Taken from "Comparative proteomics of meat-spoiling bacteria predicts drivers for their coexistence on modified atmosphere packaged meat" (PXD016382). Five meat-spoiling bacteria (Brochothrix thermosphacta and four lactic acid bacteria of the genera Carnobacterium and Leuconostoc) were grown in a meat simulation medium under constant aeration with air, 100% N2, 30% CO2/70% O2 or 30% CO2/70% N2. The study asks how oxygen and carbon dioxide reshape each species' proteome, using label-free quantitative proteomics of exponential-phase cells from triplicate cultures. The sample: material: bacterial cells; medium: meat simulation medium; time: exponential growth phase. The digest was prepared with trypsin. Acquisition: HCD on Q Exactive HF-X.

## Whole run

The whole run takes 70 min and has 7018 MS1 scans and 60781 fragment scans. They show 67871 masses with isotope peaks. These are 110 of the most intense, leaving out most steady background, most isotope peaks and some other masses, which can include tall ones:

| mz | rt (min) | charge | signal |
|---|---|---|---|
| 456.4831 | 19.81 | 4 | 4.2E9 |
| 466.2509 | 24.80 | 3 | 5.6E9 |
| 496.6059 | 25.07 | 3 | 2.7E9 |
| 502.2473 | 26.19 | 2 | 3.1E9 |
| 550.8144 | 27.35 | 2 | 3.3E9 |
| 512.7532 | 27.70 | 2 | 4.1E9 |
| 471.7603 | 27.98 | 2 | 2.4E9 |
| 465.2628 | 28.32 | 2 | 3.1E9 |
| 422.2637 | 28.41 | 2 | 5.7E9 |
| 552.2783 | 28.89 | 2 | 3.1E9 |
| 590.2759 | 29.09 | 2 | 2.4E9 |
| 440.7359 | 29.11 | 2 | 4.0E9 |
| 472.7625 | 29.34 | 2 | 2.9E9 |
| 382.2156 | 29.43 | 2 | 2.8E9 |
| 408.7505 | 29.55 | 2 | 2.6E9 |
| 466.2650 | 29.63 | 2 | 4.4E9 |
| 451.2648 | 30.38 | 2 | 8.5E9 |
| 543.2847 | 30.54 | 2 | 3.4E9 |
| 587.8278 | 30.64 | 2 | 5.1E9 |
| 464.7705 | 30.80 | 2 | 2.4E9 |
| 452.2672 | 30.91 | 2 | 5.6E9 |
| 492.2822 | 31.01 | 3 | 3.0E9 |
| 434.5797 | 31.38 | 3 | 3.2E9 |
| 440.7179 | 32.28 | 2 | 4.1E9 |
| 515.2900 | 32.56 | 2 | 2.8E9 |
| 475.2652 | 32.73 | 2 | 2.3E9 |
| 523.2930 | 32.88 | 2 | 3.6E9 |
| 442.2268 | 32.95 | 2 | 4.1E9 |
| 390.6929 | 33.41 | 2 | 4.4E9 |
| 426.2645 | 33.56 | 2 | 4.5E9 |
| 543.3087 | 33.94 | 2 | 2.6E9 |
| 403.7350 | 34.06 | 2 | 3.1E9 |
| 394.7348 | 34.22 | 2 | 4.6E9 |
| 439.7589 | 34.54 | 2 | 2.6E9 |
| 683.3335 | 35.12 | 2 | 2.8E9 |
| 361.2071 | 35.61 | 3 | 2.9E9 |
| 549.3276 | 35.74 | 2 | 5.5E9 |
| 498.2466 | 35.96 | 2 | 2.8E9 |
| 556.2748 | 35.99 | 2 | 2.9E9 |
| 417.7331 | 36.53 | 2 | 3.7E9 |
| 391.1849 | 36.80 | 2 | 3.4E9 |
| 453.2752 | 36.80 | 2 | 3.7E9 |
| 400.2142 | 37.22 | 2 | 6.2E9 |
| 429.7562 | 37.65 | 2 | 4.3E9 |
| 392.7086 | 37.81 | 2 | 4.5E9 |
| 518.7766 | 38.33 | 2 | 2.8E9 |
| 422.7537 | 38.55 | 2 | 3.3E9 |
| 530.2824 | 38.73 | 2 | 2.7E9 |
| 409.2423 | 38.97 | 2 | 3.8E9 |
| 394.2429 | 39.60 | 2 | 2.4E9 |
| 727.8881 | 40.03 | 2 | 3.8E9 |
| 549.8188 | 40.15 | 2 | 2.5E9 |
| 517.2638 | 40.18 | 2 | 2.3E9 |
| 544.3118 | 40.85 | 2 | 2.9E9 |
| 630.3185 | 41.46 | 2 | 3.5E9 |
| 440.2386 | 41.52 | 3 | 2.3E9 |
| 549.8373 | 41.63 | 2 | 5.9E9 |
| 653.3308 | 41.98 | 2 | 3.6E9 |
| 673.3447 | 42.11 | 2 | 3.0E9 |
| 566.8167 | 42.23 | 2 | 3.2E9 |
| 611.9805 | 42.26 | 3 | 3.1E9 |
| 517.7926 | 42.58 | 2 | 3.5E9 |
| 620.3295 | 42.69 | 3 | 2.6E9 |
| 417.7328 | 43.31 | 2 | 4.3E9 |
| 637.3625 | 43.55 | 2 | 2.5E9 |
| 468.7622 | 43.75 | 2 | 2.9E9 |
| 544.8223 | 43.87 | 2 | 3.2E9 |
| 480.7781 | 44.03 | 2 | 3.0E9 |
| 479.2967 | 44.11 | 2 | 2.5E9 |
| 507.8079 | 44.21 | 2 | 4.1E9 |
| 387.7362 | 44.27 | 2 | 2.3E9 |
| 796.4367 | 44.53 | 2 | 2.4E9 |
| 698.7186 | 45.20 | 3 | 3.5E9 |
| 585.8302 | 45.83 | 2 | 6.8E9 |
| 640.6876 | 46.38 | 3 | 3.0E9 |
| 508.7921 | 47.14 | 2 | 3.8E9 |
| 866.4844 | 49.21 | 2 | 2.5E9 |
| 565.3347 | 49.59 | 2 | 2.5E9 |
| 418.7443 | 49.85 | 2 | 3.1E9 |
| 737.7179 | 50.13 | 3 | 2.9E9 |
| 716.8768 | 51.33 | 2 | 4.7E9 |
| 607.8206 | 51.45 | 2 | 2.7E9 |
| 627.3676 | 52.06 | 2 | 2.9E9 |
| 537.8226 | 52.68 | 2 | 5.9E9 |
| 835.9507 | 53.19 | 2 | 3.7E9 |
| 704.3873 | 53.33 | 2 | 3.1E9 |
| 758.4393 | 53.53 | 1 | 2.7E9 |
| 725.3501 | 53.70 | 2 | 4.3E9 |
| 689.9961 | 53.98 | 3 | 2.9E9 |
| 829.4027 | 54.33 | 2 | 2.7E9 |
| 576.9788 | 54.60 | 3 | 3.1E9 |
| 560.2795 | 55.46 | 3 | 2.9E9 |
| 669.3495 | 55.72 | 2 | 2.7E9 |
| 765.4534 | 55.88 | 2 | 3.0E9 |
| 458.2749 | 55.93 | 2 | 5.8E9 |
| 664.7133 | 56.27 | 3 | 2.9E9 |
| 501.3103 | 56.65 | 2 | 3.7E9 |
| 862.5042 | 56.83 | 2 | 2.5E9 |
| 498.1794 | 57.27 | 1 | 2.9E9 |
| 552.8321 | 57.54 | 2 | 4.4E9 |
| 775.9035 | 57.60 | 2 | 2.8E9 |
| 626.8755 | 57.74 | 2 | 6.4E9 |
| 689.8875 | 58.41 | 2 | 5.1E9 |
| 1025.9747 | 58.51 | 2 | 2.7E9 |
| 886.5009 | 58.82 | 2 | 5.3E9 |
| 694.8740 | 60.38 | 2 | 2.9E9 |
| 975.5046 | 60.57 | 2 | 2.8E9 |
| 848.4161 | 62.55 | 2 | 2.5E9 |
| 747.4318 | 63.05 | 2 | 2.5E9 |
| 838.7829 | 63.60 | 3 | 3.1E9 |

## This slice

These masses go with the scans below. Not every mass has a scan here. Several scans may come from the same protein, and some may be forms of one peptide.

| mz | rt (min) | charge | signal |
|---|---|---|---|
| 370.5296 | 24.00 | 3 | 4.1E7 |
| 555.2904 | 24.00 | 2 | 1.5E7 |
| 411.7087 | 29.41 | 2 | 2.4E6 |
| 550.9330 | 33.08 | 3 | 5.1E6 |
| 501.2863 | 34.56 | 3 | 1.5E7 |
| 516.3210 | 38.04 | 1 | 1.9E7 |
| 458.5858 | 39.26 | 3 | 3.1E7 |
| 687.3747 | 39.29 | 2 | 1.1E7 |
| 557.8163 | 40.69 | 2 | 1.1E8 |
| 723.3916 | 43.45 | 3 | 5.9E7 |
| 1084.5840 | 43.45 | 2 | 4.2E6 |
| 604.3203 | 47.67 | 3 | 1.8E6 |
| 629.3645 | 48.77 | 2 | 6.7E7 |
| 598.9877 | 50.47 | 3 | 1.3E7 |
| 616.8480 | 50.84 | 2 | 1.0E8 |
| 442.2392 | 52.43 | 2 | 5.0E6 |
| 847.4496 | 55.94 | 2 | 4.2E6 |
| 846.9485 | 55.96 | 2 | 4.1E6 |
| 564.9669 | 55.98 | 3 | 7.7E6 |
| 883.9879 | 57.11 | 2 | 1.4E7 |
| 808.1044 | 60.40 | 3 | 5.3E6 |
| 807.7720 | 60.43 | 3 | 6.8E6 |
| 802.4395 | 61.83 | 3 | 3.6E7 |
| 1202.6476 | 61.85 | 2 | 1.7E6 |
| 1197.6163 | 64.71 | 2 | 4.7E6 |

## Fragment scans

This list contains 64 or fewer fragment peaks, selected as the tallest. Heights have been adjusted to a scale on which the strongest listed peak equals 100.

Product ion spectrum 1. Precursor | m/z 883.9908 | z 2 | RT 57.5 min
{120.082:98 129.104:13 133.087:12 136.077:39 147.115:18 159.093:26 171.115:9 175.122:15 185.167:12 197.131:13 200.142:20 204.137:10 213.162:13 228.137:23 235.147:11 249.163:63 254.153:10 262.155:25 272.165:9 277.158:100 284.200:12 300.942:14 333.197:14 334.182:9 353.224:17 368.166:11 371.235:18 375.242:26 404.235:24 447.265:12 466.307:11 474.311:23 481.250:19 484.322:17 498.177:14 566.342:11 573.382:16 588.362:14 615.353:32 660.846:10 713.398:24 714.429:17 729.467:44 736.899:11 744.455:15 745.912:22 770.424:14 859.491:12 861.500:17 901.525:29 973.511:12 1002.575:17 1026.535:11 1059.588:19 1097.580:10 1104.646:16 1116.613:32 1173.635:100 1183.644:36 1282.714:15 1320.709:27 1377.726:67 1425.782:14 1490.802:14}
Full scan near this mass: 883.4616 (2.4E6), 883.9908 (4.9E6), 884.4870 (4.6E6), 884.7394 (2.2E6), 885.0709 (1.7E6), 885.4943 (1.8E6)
Peaks accounted for:
175.12 y1
262.16 y2
375.24 y3
474.31 y4
573.38 y5
729.47 y7
901.53 y9
1002.58 y10
1059.59 y11
1116.61 y12
1173.64 y13
1320.71 y14
660.85 y14^2
1377.73 y15
1490.80 y16
745.91 y16^2
277.16 b2
447.27 b4
736.90 y16-H2O^2
249.16 a2
171.12 int(IG)
185.17 int(VI-CO)
213.16 int(VI)
284.20 int(LIG)
120.08 F immonium
136.08 Y immonium
What it could be: {"YLIGFGGGTGDGVVVISR": 0.99}
Source protein: Aminopeptidase P family protein (KIJ07_06375, A0ABS7V522)

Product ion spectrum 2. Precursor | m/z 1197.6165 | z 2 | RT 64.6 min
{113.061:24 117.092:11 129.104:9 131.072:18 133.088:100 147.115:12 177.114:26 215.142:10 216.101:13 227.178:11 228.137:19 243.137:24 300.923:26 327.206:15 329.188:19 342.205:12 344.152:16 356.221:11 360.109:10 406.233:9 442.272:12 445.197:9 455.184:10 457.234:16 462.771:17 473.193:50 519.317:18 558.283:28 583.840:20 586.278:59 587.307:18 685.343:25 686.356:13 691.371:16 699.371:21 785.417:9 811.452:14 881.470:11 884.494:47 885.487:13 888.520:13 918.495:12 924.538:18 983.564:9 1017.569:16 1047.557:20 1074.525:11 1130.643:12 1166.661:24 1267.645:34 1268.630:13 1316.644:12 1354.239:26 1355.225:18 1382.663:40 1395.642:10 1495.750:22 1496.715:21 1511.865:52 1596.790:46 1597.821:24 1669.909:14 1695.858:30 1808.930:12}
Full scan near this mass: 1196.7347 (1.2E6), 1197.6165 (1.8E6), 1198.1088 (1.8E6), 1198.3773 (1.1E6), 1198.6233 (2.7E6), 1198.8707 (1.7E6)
Peaks accounted for:
147.12 y1
691.37 y6
918.50 y8
1047.56 y9
1267.65 y11
1382.66 y12
1495.75 y13
1596.79 y14
1695.86 y15
1808.93 y16
243.14 b2
473.19 b4
586.28 b5
699.37 b6
129.10 y1-H2O
455.18 b4-H2O
881.47 b8-H2O
215.14 a2
445.20 a4
558.28 a5
329.19 int(NLT)
342.21 int(DII)
344.15 int(DDI)
360.11 int(EDD)
457.23 int(DDII)
What it could be: {"IEDDIIVTLDGYENLTNDLTK": 0.99}
Source protein: Aminopeptidase P family protein (KIJ07_06375, A0ABS7V522)

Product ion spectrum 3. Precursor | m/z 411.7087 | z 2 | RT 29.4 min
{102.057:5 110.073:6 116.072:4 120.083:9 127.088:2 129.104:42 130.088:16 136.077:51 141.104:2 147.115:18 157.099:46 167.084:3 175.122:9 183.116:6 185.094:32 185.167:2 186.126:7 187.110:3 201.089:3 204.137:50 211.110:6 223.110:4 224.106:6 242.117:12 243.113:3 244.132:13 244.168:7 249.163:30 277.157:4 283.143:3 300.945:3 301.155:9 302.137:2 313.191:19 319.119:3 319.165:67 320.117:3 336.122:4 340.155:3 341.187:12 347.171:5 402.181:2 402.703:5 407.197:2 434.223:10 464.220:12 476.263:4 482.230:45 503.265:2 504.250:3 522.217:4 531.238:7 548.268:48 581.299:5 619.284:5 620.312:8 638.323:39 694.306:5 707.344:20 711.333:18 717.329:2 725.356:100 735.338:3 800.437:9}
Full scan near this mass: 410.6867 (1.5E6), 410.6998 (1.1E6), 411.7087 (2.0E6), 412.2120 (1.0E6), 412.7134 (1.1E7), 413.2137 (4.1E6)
Peaks accounted for:
147.12 y1
204.14 y2
319.17 y3
504.25 b4
619.28 b5
129.10 y1-H2O
130.09 y1-NH3
186.13 y2-H2O
187.11 y2-NH3
301.16 y3-H2O
302.14 y3-NH3
183.12 b2-CH4SO
476.26 a4
402.70 prec-H2O^2
102.06 E immonium
What it could be: {"M[Oxidation]VKEDGK": 0.20, "SATIMDGK": 0.15}

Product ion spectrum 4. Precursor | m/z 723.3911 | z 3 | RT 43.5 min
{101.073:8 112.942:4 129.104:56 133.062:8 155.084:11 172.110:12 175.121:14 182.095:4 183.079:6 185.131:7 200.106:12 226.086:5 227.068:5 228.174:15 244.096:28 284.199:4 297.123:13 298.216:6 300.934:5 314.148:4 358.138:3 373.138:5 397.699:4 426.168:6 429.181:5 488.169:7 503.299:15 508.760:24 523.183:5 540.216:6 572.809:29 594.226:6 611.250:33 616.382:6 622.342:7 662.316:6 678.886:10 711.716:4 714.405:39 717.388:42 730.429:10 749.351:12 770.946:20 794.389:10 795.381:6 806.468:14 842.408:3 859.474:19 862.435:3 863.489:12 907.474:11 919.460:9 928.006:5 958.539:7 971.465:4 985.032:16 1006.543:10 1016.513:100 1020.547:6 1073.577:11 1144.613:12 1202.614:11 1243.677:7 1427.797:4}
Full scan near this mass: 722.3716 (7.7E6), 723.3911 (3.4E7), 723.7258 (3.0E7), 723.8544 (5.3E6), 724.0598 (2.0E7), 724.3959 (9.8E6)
Peaks accounted for:
175.12 y1
662.32 y6
749.35 y7
862.44 y8
919.46 y9
1016.51 y10
508.76 y10^2
1144.61 y11
572.81 y11^2
1243.68 y12
622.34 y12^2
678.89 y13^2
1427.80 y14
714.41 y14^2
770.95 y15^2
806.47 y16^2
863.49 y17^2
928.01 y18^2
985.03 y19^2
1020.55 y20^2
200.11 b2
314.15 b3
182.10 b2-H2O
183.08 b2-NH3
297.12 b3-NH3
426.17 b4-NH3
540.22 b5-NH3
611.25 b6-NH3
794.39 b8-H2O
907.47 b9-H2O
1006.54 b10-H2O
101.07 a1
172.11 a2
717.39 prec-H2O^3
155.08 int(PG)
185.13 int(AI)
226.09 int(NE-H2O)
228.17 int(VK)
244.10 int(NE)
284.20 int(AIV)
298.22 int(IAI)
358.14 int(NEN)
429.18 int(ANEN)
What it could be: {"QANENAIAIVKPGISGSEVDR": 0.99}
Source protein: Aminopeptidase P family protein (KIJ07_06375, A0ABS7V522)

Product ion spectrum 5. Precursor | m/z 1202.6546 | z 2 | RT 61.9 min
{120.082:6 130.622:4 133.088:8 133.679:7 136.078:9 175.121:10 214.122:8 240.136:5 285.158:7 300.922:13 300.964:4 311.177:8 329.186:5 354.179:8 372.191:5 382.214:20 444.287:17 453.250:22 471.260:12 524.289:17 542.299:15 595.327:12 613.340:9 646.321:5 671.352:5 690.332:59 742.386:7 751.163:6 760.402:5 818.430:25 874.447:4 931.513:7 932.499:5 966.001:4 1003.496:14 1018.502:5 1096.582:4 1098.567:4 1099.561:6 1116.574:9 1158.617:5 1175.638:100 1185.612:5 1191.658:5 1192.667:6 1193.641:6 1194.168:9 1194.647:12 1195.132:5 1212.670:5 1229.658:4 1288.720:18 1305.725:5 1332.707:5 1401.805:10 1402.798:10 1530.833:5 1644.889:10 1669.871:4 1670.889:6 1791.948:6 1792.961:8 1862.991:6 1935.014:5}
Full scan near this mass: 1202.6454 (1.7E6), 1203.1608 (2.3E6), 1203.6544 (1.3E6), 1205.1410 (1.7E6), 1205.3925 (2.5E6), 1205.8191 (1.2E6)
Peaks accounted for:
175.12 y1
690.33 y6
818.43 y7
931.51 y8
1175.64 y10
1288.72 y11
1401.81 y12
1530.83 y13
1644.89 y14
1791.95 y15
1862.99 y16
214.12 b3
285.16 b4
372.19 b5
471.26 b6
542.30 b7
613.34 b8
760.40 b9
874.45 b10
1003.50 b11
1116.57 b12
1229.66 b13
1158.62 y10-NH3
354.18 b5-H2O
453.25 b6-H2O
524.29 b7-H2O
595.33 b8-H2O
742.39 b9-H2O
1098.57 b12-H2O
1099.56 b12-NH3
1193.64 prec-H2O^2
329.19 int(AASV)
120.08 F immonium
1402.80 y12 13C
1792.96 y15 13C
What it could be: {"AAAASVAAFNELIPFIKPGMTER": 0.99}
Source protein: Aminopeptidase P family protein (KIJ07_06375, A0ABS7V522)

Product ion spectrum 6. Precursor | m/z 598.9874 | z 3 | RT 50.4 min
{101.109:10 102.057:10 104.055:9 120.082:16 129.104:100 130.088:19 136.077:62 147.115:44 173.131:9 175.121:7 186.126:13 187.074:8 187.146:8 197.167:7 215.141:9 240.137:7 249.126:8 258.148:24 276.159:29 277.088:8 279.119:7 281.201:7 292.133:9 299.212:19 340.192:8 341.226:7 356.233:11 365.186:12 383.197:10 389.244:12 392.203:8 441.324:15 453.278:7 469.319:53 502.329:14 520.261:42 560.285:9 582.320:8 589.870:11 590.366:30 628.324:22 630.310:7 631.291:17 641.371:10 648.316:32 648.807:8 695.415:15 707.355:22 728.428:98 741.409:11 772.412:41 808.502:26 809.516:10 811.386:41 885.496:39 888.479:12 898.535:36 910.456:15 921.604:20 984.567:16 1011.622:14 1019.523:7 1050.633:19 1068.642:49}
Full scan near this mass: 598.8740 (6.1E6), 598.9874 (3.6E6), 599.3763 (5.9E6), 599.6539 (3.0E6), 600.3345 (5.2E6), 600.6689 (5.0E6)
Peaks accounted for:
147.12 y1
392.20 y3
520.26 y5
648.32 y6
811.39 y7
910.46 y8
356.23 b3
469.32 b4
641.37 b6
772.41 b7
885.50 b8
984.57 b9
129.10 y1-H2O
130.09 y1-NH3
631.29 y6-NH3
101.11 a1
441.32 a4
104.06 M immonium
136.08 Y immonium
What it could be: {"KLNLDGMIVYQGANMK": 0.99}
Source protein: Aminopeptidase P family protein (KIJ07_06375, A0ABS7V522)
Likely interfering peptide: KGIGIPELLEK (2+), giving b2 186.13, y2 276.16, b3 299.21, y3 389.24, y4 502.33, b7 695.42, y6 728.43, b8 808.50, y8 898.54, y9 1011.62, b10 1050.63, y10 1068.64

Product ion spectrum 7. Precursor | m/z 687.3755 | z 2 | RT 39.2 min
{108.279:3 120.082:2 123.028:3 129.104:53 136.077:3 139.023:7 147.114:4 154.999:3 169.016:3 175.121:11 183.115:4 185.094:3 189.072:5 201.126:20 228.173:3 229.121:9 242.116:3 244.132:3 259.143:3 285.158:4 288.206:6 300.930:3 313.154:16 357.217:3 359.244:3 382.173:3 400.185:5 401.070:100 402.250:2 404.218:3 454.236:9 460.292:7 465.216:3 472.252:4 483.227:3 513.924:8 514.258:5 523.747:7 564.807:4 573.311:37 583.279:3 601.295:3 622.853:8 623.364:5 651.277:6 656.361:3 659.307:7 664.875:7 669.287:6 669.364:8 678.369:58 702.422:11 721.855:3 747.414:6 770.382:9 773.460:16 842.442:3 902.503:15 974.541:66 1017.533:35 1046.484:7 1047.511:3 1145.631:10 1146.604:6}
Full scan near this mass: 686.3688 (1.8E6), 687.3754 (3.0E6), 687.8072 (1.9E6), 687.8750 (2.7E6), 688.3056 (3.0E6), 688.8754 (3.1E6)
Peaks accounted for:
175.12 y1
288.21 y2
359.24 y3
460.29 y4
702.42 y6
773.46 y7
902.50 y8
1017.53 y9
1145.63 y10
622.85 y11^2
229.12 b2
357.22 b3
601.30 b5
564.81 y10-NH3^2
454.24 b4-H2O
583.28 b5-H2O
201.13 a2
678.37 prec-H2O^2
What it could be: {"EVKDEAELTALR": 0.99}
Source protein: Aminopeptidase P family protein (KIJ07_06375, A0ABS7V522)

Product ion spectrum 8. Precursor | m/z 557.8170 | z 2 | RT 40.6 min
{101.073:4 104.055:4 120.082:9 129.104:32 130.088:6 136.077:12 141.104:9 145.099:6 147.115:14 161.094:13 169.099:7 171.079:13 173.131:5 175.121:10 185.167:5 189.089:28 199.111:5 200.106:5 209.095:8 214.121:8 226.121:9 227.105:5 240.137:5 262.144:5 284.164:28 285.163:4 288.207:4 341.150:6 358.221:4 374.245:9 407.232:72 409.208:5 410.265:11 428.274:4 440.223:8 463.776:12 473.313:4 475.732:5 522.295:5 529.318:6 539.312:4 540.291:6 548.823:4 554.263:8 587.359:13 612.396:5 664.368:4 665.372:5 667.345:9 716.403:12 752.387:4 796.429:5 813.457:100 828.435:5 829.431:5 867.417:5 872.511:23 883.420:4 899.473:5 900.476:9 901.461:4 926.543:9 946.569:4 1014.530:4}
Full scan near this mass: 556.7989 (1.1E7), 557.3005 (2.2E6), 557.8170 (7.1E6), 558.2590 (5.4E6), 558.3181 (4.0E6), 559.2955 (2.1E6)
Peaks accounted for:
147.12 y1
374.25 y3
473.31 y4
587.36 y5
716.40 y6
813.46 y7
407.23 y7^2
926.54 y8
463.78 y8^2
189.09 b2
129.10 y1-H2O
130.09 y1-NH3
796.43 y7-NH3
171.08 b2-H2O
284.16 b3-H2O
161.09 a2
199.11 int(PE-CO)
209.10 int(PE-H2O)
214.12 int(NV)
227.11 int(PE)
341.15 int(PEN)
554.26 int(PENVN)
667.35 int(PENVNL)
What it could be: {"TSLPENVNLK": 0.99}
Source protein: Aminopeptidase P family protein (KIJ07_06375, A0ABS7V522)

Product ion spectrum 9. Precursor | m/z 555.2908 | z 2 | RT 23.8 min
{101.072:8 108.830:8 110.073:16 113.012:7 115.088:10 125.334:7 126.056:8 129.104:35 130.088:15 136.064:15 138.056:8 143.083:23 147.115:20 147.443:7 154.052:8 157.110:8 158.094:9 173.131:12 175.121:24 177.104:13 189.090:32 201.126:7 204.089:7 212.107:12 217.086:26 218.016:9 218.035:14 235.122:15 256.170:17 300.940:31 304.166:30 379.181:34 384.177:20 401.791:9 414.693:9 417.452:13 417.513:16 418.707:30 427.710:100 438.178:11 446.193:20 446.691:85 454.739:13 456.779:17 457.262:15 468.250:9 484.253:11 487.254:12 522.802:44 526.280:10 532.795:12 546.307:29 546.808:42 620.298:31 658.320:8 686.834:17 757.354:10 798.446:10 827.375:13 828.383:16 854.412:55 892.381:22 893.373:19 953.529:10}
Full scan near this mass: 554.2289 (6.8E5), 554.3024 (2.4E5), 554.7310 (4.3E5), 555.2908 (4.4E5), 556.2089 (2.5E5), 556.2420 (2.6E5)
Peaks accounted for:
147.12 y1
620.30 y6
757.35 y7
379.18 y7^2
854.41 y8
427.71 y8^2
484.25 y9^2
143.08 b2
256.17 b3
129.10 y1-H2O
130.09 y1-NH3
418.71 y8-H2O^2
115.09 a2
110.07 H immonium
What it could be: {"AALPHGEATDK": 0.98}
Source protein: Aminopeptidase P family protein (KIJ07_06375, A0ABS7V522)

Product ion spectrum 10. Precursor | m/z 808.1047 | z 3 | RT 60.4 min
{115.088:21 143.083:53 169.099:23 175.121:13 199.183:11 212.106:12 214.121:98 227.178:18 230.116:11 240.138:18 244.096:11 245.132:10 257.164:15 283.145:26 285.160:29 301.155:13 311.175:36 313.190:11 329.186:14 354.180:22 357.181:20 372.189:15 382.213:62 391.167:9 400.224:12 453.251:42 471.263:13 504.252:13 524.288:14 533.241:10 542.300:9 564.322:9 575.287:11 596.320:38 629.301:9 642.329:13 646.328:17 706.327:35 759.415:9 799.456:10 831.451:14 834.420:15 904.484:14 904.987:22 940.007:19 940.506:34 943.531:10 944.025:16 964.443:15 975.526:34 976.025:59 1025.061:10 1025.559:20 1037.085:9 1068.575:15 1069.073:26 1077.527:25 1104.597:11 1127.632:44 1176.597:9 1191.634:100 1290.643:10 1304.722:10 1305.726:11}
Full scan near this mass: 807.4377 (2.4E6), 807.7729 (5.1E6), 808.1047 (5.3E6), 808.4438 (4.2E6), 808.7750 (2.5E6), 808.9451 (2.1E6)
Peaks accounted for:
175.12 y1
706.33 y6
834.42 y7
1191.63 y10
596.32 y10^2
1304.72 y11
904.48 y15^2
940.01 y16^2
975.53 y17^2
1025.06 y18^2
1068.58 y19^2
143.08 b2
214.12 b3
285.16 b4
372.19 b5
471.26 b6
542.30 b7
642.33 y6-CH4SO
1127.63 y10-CH4SO
564.32 y10-CH4SO^2
354.18 b5-H2O
453.25 b6-H2O
524.29 b7-H2O
115.09 a2
257.16 a4
199.18 int(LI-CO)
212.11 int(AAS-H2O)
227.18 int(LI)
230.12 int(AAS)
244.10 int(NE)
245.13 int(PF)
301.16 int(AAAS)
329.19 int(AASV)
357.18 int(NEL)
391.17 int(FNE)
504.25 int(FNEL)
904.99 y15^2 13C
940.51 y16^2 13C
976.03 y17^2 13C
1025.56 y18^2 13C
1069.07 y19^2 13C
1305.73 y11 13C
What it could be: {"AAAASVAAFNELIPFIKPGM[Oxidation]TER at M+2": 0.75, "AAAASVAAFNELIPFIKP[Oxidation]GMTER at M+2": 0.20}
Source protein: Aminopeptidase P family protein (KIJ07_06375, A0ABS7V522)

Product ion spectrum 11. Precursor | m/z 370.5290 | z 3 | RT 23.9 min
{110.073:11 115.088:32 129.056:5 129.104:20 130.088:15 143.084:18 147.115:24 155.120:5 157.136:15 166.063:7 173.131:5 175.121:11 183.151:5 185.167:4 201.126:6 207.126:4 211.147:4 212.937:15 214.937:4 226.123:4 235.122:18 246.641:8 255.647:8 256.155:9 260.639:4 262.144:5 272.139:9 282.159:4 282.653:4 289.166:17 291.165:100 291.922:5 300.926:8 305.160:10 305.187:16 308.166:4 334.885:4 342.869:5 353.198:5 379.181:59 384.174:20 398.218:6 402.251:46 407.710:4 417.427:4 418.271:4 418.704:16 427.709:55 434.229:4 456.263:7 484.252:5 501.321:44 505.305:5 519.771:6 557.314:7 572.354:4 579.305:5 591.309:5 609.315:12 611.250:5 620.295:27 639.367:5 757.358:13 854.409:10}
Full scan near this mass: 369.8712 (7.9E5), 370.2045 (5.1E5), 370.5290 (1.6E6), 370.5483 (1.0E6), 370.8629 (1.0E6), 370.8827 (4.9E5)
Same neutral mass as scan 9, in a different charge state and at about the same time. Shared peaks include that scan's b2, y1, y6, y7, y7^2, y8, y8^2 and y9^2.
Peaks accounted for:
147.12 y1
262.14 y2
434.23 y4
620.30 y6
757.36 y7
379.18 y7^2
854.41 y8
427.71 y8^2
484.25 y9^2
519.77 y10^2
143.08 b2
129.10 y1-H2O
130.09 y1-NH3
418.70 y8-H2O^2
115.09 a2
110.07 H immonium
What it could be: {"AALPHGEATDK": 0.99}
Source protein: Aminopeptidase P family protein (KIJ07_06375, A0ABS7V522)
Likely interfering peptide: LREGM[Oxidation]SIGTK (3+), giving y3 305.19, y4 418.27, b4 456.26, y5 505.31

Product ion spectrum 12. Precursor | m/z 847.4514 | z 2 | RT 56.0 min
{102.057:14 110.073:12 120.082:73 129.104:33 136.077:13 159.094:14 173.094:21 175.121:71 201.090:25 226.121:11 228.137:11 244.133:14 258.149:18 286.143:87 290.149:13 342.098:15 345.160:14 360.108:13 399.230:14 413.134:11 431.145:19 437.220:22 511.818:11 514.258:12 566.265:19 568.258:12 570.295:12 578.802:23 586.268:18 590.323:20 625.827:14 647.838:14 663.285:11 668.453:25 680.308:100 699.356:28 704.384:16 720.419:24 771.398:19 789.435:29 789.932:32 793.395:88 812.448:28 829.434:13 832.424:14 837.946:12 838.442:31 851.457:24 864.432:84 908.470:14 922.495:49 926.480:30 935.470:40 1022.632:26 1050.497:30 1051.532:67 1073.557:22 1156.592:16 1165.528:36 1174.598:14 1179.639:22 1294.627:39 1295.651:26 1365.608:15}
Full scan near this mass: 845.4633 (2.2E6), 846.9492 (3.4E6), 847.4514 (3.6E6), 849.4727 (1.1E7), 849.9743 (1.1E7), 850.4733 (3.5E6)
Peaks accounted for:
175.12 y1
720.42 y6
851.46 y7
922.50 y8
1051.53 y9
1179.64 y10
590.32 y10^2
647.84 y11^2
704.38 y12^2
789.44 y14^2
286.14 b3
399.23 b4
514.26 b5
771.40 b7
258.15 a3
837.95 prec-H2O^2
838.44 prec-NH3^2
102.06 E immonium
789.93 y14^2 13C
What it could be: {"DGLLDKEAMSTLIMR at M+1": 0.99}
Source protein: Copper homeostasis protein cutC homolog (KII88_01200, A0AB35FX18)

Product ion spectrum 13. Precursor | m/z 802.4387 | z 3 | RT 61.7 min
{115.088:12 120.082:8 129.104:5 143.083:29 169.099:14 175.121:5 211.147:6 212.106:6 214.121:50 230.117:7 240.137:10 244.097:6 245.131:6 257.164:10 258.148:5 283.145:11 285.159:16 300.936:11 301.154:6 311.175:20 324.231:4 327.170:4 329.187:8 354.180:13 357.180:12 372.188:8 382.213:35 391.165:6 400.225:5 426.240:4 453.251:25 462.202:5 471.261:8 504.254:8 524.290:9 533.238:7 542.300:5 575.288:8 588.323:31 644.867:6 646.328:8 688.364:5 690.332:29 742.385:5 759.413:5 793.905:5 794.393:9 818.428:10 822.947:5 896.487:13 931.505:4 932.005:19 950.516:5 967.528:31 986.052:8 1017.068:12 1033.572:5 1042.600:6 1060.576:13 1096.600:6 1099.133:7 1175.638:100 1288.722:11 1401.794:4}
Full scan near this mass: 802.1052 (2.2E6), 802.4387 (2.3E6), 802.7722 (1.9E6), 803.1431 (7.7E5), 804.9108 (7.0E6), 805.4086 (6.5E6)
Peaks accounted for:
175.12 y1
690.33 y6
818.43 y7
931.51 y8
1175.64 y10
588.32 y10^2
1288.72 y11
644.87 y11^2
822.95 y14^2
896.49 y15^2
932.01 y16^2
967.53 y17^2
1017.07 y18^2
1060.58 y19^2
143.08 b2
214.12 b3
285.16 b4
372.19 b5
471.26 b6
542.30 b7
354.18 b5-H2O
453.25 b6-H2O
524.29 b7-H2O
115.09 a2
257.16 a4
211.15 int(IP)
212.11 int(AAS-H2O)
230.12 int(AAS)
240.14 int(ASV-H2O)
244.10 int(NE)
245.13 int(PF)
258.15 int(ASV)
301.15 int(AAAS)
324.23 int(LIP)
329.19 int(AASV)
357.18 int(NEL)
391.17 int(FNE)
462.20 int(AFNE)
504.25 int(FNEL)
120.08 F immonium
What it could be: {"AAAASVAAFNELIPFIKPGMTER at M+1": 0.99}
Source protein: Aminopeptidase P family protein (KIJ07_06375, A0ABS7V522)

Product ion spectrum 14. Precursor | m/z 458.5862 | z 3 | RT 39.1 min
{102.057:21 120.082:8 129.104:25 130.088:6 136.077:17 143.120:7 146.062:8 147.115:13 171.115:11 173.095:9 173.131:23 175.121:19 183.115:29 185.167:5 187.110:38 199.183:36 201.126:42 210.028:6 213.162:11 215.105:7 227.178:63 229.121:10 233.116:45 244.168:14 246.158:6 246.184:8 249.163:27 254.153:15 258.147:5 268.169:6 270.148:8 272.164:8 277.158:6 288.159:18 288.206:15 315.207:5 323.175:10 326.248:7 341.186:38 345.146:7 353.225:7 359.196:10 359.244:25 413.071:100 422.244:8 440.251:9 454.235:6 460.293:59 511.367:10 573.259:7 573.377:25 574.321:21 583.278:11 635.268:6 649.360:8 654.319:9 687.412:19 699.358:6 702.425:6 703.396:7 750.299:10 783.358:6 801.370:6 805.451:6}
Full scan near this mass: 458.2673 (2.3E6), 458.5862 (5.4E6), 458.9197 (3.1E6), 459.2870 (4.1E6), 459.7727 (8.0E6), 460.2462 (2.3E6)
The same neutral mass as scan 7, in a different charge state and at about the same time. Recurring here: scan 7's b2, y1, y2, y3, y4 and y6.
Peaks accounted for:
175.12 y1
288.21 y2
359.24 y3
460.29 y4
573.38 y5
702.43 y6
229.12 b2
801.37 b7
454.24 b4-H2O
583.28 b5-H2O
654.32 b6-H2O
783.36 b7-H2O
102.06 a1
201.13 a2
What it could be: {"EVKDEAELTALR": 0.99}
Source protein: Aminopeptidase P family protein (KIJ07_06375, A0ABS7V522)

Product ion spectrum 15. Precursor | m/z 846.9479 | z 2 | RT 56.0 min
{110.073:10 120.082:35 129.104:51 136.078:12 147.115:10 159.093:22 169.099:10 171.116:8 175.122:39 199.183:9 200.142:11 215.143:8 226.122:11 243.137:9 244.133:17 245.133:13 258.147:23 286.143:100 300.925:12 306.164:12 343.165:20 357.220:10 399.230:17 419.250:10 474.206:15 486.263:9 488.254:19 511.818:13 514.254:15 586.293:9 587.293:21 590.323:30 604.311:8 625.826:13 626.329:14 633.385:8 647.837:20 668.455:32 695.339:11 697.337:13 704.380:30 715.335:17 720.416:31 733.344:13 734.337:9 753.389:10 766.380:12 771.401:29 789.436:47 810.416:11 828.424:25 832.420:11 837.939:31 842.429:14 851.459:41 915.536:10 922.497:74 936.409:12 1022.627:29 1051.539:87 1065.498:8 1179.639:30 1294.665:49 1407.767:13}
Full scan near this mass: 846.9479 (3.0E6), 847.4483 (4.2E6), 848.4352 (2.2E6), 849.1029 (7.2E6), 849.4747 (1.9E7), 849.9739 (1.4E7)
Peaks accounted for:
175.12 y1
306.16 y2
419.25 y3
633.39 y5
720.42 y6
851.46 y7
922.50 y8
1051.54 y9
1179.64 y10
590.32 y10^2
1294.67 y11
647.84 y11^2
704.38 y12^2
789.44 y14^2
286.14 b3
399.23 b4
514.25 b5
771.40 b7
842.43 b8
753.39 b7-H2O
258.15 a3
486.26 a5
837.94 prec-H2O^2
171.12 int(GL)
215.14 int(TL)
244.13 int(DK)
245.13 int(IM)
357.22 int(LDK)
What it could be: {"DGLLDKEAMSTLIMR": 0.99}
Source protein: Copper homeostasis protein cutC homolog (KII88_01200, A0AB35FX18)

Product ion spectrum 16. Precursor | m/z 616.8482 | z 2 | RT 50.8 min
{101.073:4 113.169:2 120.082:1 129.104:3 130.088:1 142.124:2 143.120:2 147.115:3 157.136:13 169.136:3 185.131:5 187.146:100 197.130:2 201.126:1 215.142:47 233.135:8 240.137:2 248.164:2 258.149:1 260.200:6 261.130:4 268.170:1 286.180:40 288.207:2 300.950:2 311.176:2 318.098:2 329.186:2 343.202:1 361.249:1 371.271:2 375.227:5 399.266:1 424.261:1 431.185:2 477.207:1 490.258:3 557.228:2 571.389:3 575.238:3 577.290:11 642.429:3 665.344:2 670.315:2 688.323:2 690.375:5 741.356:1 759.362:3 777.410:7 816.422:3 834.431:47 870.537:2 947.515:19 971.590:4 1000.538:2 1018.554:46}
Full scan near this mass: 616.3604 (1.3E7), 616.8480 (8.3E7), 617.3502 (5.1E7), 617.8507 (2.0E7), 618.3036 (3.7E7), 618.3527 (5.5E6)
Peaks accounted for:
147.12 y1
260.20 y2
375.23 y3
490.26 y4
577.29 y5
690.38 y6
777.41 y7
834.43 y8
947.52 y9
1018.55 y10
215.14 b2
286.18 b3
399.27 b4
129.10 y1-H2O
130.09 y1-NH3
816.42 y8-H2O
1000.54 y10-H2O
197.13 b2-H2O
268.17 b3-H2O
187.15 a2
371.27 a4
157.14 int(IA-CO)
185.13 int(IA)
201.13 int(SI)
240.14 int(IGS-H2O)
258.15 int(IGS)
318.10 int(SDD)
329.19 int(AIGS)
431.19 int(ISDD)
What it could be: {"TIAIGSISDDLK": 0.99}
Source protein: Aminopeptidase P family protein (KIJ07_06375, A0ABS7V522)

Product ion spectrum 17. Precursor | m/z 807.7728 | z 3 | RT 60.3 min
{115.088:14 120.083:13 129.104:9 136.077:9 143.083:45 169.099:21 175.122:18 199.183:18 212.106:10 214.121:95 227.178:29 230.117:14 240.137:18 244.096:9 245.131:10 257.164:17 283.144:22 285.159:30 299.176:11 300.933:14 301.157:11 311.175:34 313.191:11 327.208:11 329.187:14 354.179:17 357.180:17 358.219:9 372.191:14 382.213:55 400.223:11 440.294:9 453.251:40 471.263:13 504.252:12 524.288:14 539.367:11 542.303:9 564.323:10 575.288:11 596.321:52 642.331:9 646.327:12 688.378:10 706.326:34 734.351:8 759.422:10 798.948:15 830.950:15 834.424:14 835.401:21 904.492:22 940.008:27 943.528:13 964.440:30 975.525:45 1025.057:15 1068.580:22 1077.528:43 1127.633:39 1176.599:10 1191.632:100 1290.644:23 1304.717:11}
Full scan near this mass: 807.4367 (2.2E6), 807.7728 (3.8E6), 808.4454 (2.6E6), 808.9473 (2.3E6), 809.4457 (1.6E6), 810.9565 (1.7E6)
Peaks accounted for:
175.12 y1
706.33 y6
834.42 y7
1191.63 y10
596.32 y10^2
1304.72 y11
830.95 y14^2
904.49 y15^2
940.01 y16^2
975.53 y17^2
1025.06 y18^2
1068.58 y19^2
143.08 b2
214.12 b3
285.16 b4
372.19 b5
471.26 b6
542.30 b7
642.33 y6-CH4SO
1127.63 y10-CH4SO
564.32 y10-CH4SO^2
798.95 y14-CH4SO^2
943.53 y17-CH4SO^2
354.18 b5-H2O
453.25 b6-H2O
524.29 b7-H2O
115.09 a2
257.16 a4
199.18 int(LI-CO)
212.11 int(AAS-H2O)
227.18 int(LI)
230.12 int(AAS)
244.10 int(NE)
245.13 int(PF)
301.16 int(AAAS)
329.19 int(AASV)
357.18 int(NEL)
358.22 int(IPF)
504.25 int(FNEL)
120.08 F immonium
What it could be: {"AAAASVAAFNELIPFIKPGM[Oxidation]TER at M+1": 0.75, "AAAASVAAFNELIPFIKP[Oxidation]GMTER at M+1": 0.20}
Source protein: Aminopeptidase P family protein (KIJ07_06375, A0ABS7V522)

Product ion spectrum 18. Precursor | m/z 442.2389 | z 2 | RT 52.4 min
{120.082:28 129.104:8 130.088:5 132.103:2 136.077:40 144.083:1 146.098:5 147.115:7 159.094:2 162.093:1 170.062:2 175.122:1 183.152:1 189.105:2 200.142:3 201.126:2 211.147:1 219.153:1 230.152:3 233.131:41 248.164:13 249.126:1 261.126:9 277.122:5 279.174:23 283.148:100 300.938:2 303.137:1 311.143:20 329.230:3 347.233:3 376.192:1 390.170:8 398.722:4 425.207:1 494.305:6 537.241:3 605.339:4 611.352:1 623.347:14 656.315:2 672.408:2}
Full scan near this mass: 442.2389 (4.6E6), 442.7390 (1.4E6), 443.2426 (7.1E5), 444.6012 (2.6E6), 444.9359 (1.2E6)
Peaks accounted for:
147.12 y1
347.23 y3
494.31 y4
390.17 b3
537.24 b4
129.10 y1-H2O
130.09 y1-NH3
120.08 F immonium
What it could be: {"[Acetyl]-M[Oxidation]SIFLSK": 0.25}
Source protein: Helix-turn-helix domain-containing protein (MX635_13030, A0AAW8REG7, Carnobacterium divergens), if the peptide is right

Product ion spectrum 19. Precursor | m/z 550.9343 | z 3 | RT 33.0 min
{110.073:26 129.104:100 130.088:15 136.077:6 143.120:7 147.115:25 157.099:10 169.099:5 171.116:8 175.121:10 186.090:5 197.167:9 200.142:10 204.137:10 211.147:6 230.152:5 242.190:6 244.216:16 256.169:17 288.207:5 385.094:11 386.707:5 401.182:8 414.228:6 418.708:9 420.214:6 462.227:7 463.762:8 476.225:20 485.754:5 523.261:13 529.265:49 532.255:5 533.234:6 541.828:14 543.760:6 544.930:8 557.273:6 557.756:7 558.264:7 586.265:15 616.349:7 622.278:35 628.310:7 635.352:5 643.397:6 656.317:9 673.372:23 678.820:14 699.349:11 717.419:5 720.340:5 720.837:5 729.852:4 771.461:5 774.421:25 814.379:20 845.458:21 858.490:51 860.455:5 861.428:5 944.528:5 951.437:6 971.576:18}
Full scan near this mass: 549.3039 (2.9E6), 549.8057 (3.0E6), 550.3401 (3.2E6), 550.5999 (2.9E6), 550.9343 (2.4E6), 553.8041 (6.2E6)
Peaks accounted for: none
What it could be: unassigned

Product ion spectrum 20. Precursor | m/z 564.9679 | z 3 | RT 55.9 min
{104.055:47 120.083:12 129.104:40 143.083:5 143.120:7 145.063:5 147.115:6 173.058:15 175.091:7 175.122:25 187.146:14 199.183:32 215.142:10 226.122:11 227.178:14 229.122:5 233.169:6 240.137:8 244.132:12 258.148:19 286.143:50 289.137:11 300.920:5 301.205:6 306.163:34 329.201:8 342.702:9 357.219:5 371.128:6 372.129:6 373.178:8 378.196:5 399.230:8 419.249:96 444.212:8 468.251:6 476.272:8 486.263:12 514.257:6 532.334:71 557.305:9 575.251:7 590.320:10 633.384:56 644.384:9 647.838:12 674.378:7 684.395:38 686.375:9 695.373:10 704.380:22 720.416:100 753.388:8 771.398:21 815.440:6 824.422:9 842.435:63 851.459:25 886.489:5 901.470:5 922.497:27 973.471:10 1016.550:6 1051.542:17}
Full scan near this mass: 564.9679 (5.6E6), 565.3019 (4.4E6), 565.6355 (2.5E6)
Same neutral mass as scan 15, in a different charge state and at about the same time. Recurring here: scan 15's y5, y6, y7, y8, y9, y10^2, y11^2 and y12^2.
Peaks accounted for:
175.12 y1
306.16 y2
419.25 y3
532.33 y4
633.38 y5
720.42 y6
851.46 y7
922.50 y8
1051.54 y9
590.32 y10^2
647.84 y11^2
704.38 y12^2
173.06 b2
286.14 b3
399.23 b4
514.26 b5
771.40 b7
842.44 b8
973.47 b9
289.14 y2-NH3
695.37 y12-H2O^2
753.39 b7-H2O
824.42 b8-H2O
145.06 a2
258.15 a3
486.26 a5
187.15 int(TL-CO)
199.18 int(LL-CO)
215.14 int(TL)
227.18 int(LL)
229.12 int(LD)
244.13 int(DK)
357.22 int(LDK)
373.18 int(DKE)
444.21 int(DKEA)
104.06 M immonium
What it could be: {"DGLLDKEAMSTLIMR": 0.99}
Source protein: Copper homeostasis protein cutC homolog (KII88_01200, A0AB35FX18)

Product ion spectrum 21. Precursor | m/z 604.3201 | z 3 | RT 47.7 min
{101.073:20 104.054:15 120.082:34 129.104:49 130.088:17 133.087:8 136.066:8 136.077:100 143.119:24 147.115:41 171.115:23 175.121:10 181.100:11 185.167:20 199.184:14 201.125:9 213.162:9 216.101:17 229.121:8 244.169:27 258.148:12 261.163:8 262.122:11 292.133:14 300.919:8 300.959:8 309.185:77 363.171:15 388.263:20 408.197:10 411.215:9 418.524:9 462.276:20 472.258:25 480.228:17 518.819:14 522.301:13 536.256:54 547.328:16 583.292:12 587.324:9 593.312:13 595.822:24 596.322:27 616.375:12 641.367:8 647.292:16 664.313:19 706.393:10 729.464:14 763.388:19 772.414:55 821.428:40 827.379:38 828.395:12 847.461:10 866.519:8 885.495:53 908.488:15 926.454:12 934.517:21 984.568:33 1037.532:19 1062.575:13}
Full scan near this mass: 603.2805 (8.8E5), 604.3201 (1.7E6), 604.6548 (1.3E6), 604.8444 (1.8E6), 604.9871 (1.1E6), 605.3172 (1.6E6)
Compared with scan 6, this peptide measures about 16.00 Da heavier. The peaks in common include that scan's b6, b7, b8, b9 and y1. Shifted by that mass: that scan's y3 to 408.20, y5 to 536.26, y6 to 664.31, y7 to 827.38, y8 to 926.45.
Peaks accounted for:
147.12 y1
408.20 y3
536.26 y5
664.31 y6
827.38 y7
926.45 y8
641.37 b6
772.41 b7
885.50 b8
984.57 b9
129.10 y1-H2O
130.09 y1-NH3
472.26 y5-CH4SO
647.29 y6-NH3
101.07 Q immonium
104.05 M immonium
136.08 Y immonium
What it could be: {"KLNLDGMIVYQGANM[Oxidation]K": 0.99}
Source protein: Aminopeptidase P family protein (KIJ07_06375, A0ABS7V522)

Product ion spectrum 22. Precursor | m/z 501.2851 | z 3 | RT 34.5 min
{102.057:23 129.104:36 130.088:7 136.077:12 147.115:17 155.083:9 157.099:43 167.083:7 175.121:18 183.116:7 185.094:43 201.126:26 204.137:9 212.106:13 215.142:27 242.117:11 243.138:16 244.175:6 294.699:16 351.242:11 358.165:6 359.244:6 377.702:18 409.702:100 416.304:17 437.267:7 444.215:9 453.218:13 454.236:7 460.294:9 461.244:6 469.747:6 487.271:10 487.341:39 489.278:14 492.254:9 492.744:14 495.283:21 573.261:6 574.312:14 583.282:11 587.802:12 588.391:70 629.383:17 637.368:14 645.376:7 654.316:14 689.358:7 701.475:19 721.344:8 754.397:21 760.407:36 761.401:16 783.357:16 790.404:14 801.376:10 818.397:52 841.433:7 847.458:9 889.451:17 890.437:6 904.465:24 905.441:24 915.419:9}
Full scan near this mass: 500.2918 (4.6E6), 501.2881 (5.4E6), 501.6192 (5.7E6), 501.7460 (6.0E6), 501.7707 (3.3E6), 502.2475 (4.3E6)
Against scan 14, the neutral mass is about 128.10 Da heavier. The peaks in common include scan 14's b7. Moved by the same mass: that scan's y2 to 416.30 (y3 here), y3 to 487.34 (y4 here), y4 to 588.39 (y5 here), y5 to 701.48 (y6 here).
Peaks accounted for:
147.12 y1
416.30 y3
487.34 y4
244.18 y4^2
588.39 y5
294.70 y5^2
701.48 y6
351.24 y6^2
637.37 y11^2
801.38 b7
129.10 y1-H2O
130.09 y1-NH3
454.24 b4-H2O
583.28 b5-H2O
654.32 b6-H2O
783.36 b7-H2O
102.06 a1
201.13 a2
495.28 prec-H2O^3
444.22 int(KDEA)
What it could be: {"EVKDEAELTALRK": 0.99}
Source protein: Aminopeptidase P family protein (KIJ07_06375, A0ABS7V522)

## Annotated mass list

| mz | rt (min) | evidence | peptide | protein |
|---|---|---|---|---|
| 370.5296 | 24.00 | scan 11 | AALPHGEATDK | Aminopeptidase P family protein (A0ABS7V522) |
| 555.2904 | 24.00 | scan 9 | AALPHGEATDK | Aminopeptidase P family protein (A0ABS7V522) |
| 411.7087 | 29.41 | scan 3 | M[Oxidation]VKEDGK (only a guess) | - |
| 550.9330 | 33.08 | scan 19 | not assigned | - |
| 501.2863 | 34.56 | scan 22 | EVKDEAELTALRK | Aminopeptidase P family protein (A0ABS7V522) |
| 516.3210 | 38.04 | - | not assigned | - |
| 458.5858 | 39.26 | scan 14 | EVKDEAELTALR | Aminopeptidase P family protein (A0ABS7V522) |
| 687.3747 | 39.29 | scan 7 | EVKDEAELTALR | Aminopeptidase P family protein (A0ABS7V522) |
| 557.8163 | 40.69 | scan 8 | TSLPENVNLK | Aminopeptidase P family protein (A0ABS7V522) |
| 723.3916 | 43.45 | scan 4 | QANENAIAIVKPGISGSEVDR | Aminopeptidase P family protein (A0ABS7V522) |
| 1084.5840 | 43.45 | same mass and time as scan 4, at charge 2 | QANENAIAIVKPGISGSEVDR | Aminopeptidase P family protein (A0ABS7V522) |
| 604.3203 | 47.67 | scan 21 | KLNLDGMIVYQGANM[Oxidation]K | Aminopeptidase P family protein (A0ABS7V522) |
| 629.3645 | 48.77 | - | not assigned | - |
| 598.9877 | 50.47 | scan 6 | KLNLDGMIVYQGANMK | Aminopeptidase P family protein (A0ABS7V522) |
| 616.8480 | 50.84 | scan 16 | TIAIGSISDDLK | Aminopeptidase P family protein (A0ABS7V522) |
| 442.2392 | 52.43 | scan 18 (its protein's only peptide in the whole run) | [Acetyl]-M[Oxidation]SIFLSK (only a guess) | Helix-turn-helix domain-containing protein (A0AAW8REG7), if the peptide is right (rests on one peptide) |
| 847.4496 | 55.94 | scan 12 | DGLLDKEAMSTLIMR at M+1 | Copper homeostasis protein cutC homolog (A0AB35FX18) |
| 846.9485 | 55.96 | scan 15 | DGLLDKEAMSTLIMR | Copper homeostasis protein cutC homolog (A0AB35FX18) |
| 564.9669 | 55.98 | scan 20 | DGLLDKEAMSTLIMR | Copper homeostasis protein cutC homolog (A0AB35FX18) |
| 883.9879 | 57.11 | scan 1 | YLIGFGGGTGDGVVVISR | Aminopeptidase P family protein (A0ABS7V522) |
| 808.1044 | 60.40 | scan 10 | AAAASVAAFNELIPFIKPGM[Oxidation]TER at M+2 (site uncertain) | Aminopeptidase P family protein (A0ABS7V522) |
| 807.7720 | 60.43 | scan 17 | AAAASVAAFNELIPFIKPGM[Oxidation]TER at M+1 (site uncertain) | Aminopeptidase P family protein (A0ABS7V522) |
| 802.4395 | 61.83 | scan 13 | AAAASVAAFNELIPFIKPGMTER at M+1 | Aminopeptidase P family protein (A0ABS7V522) |
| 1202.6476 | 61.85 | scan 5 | AAAASVAAFNELIPFIKPGMTER | Aminopeptidase P family protein (A0ABS7V522) |
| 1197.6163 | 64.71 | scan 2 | IEDDIIVTLDGYENLTNDLTK | Aminopeptidase P family protein (A0ABS7V522) |

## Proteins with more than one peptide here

- Scans 1, 2, 4, 5, 6, 7, 8, 9, 10, 11, 13, 14, 16, 17, 21 and 22: 10 peptides of Aminopeptidase P family protein (KIJ07_06375, A0ABS7V522). These scans cover residues 18-51, 68-77, 134-169, 199-209, 235-246, 254-274 and 337-357 of its 364 residues.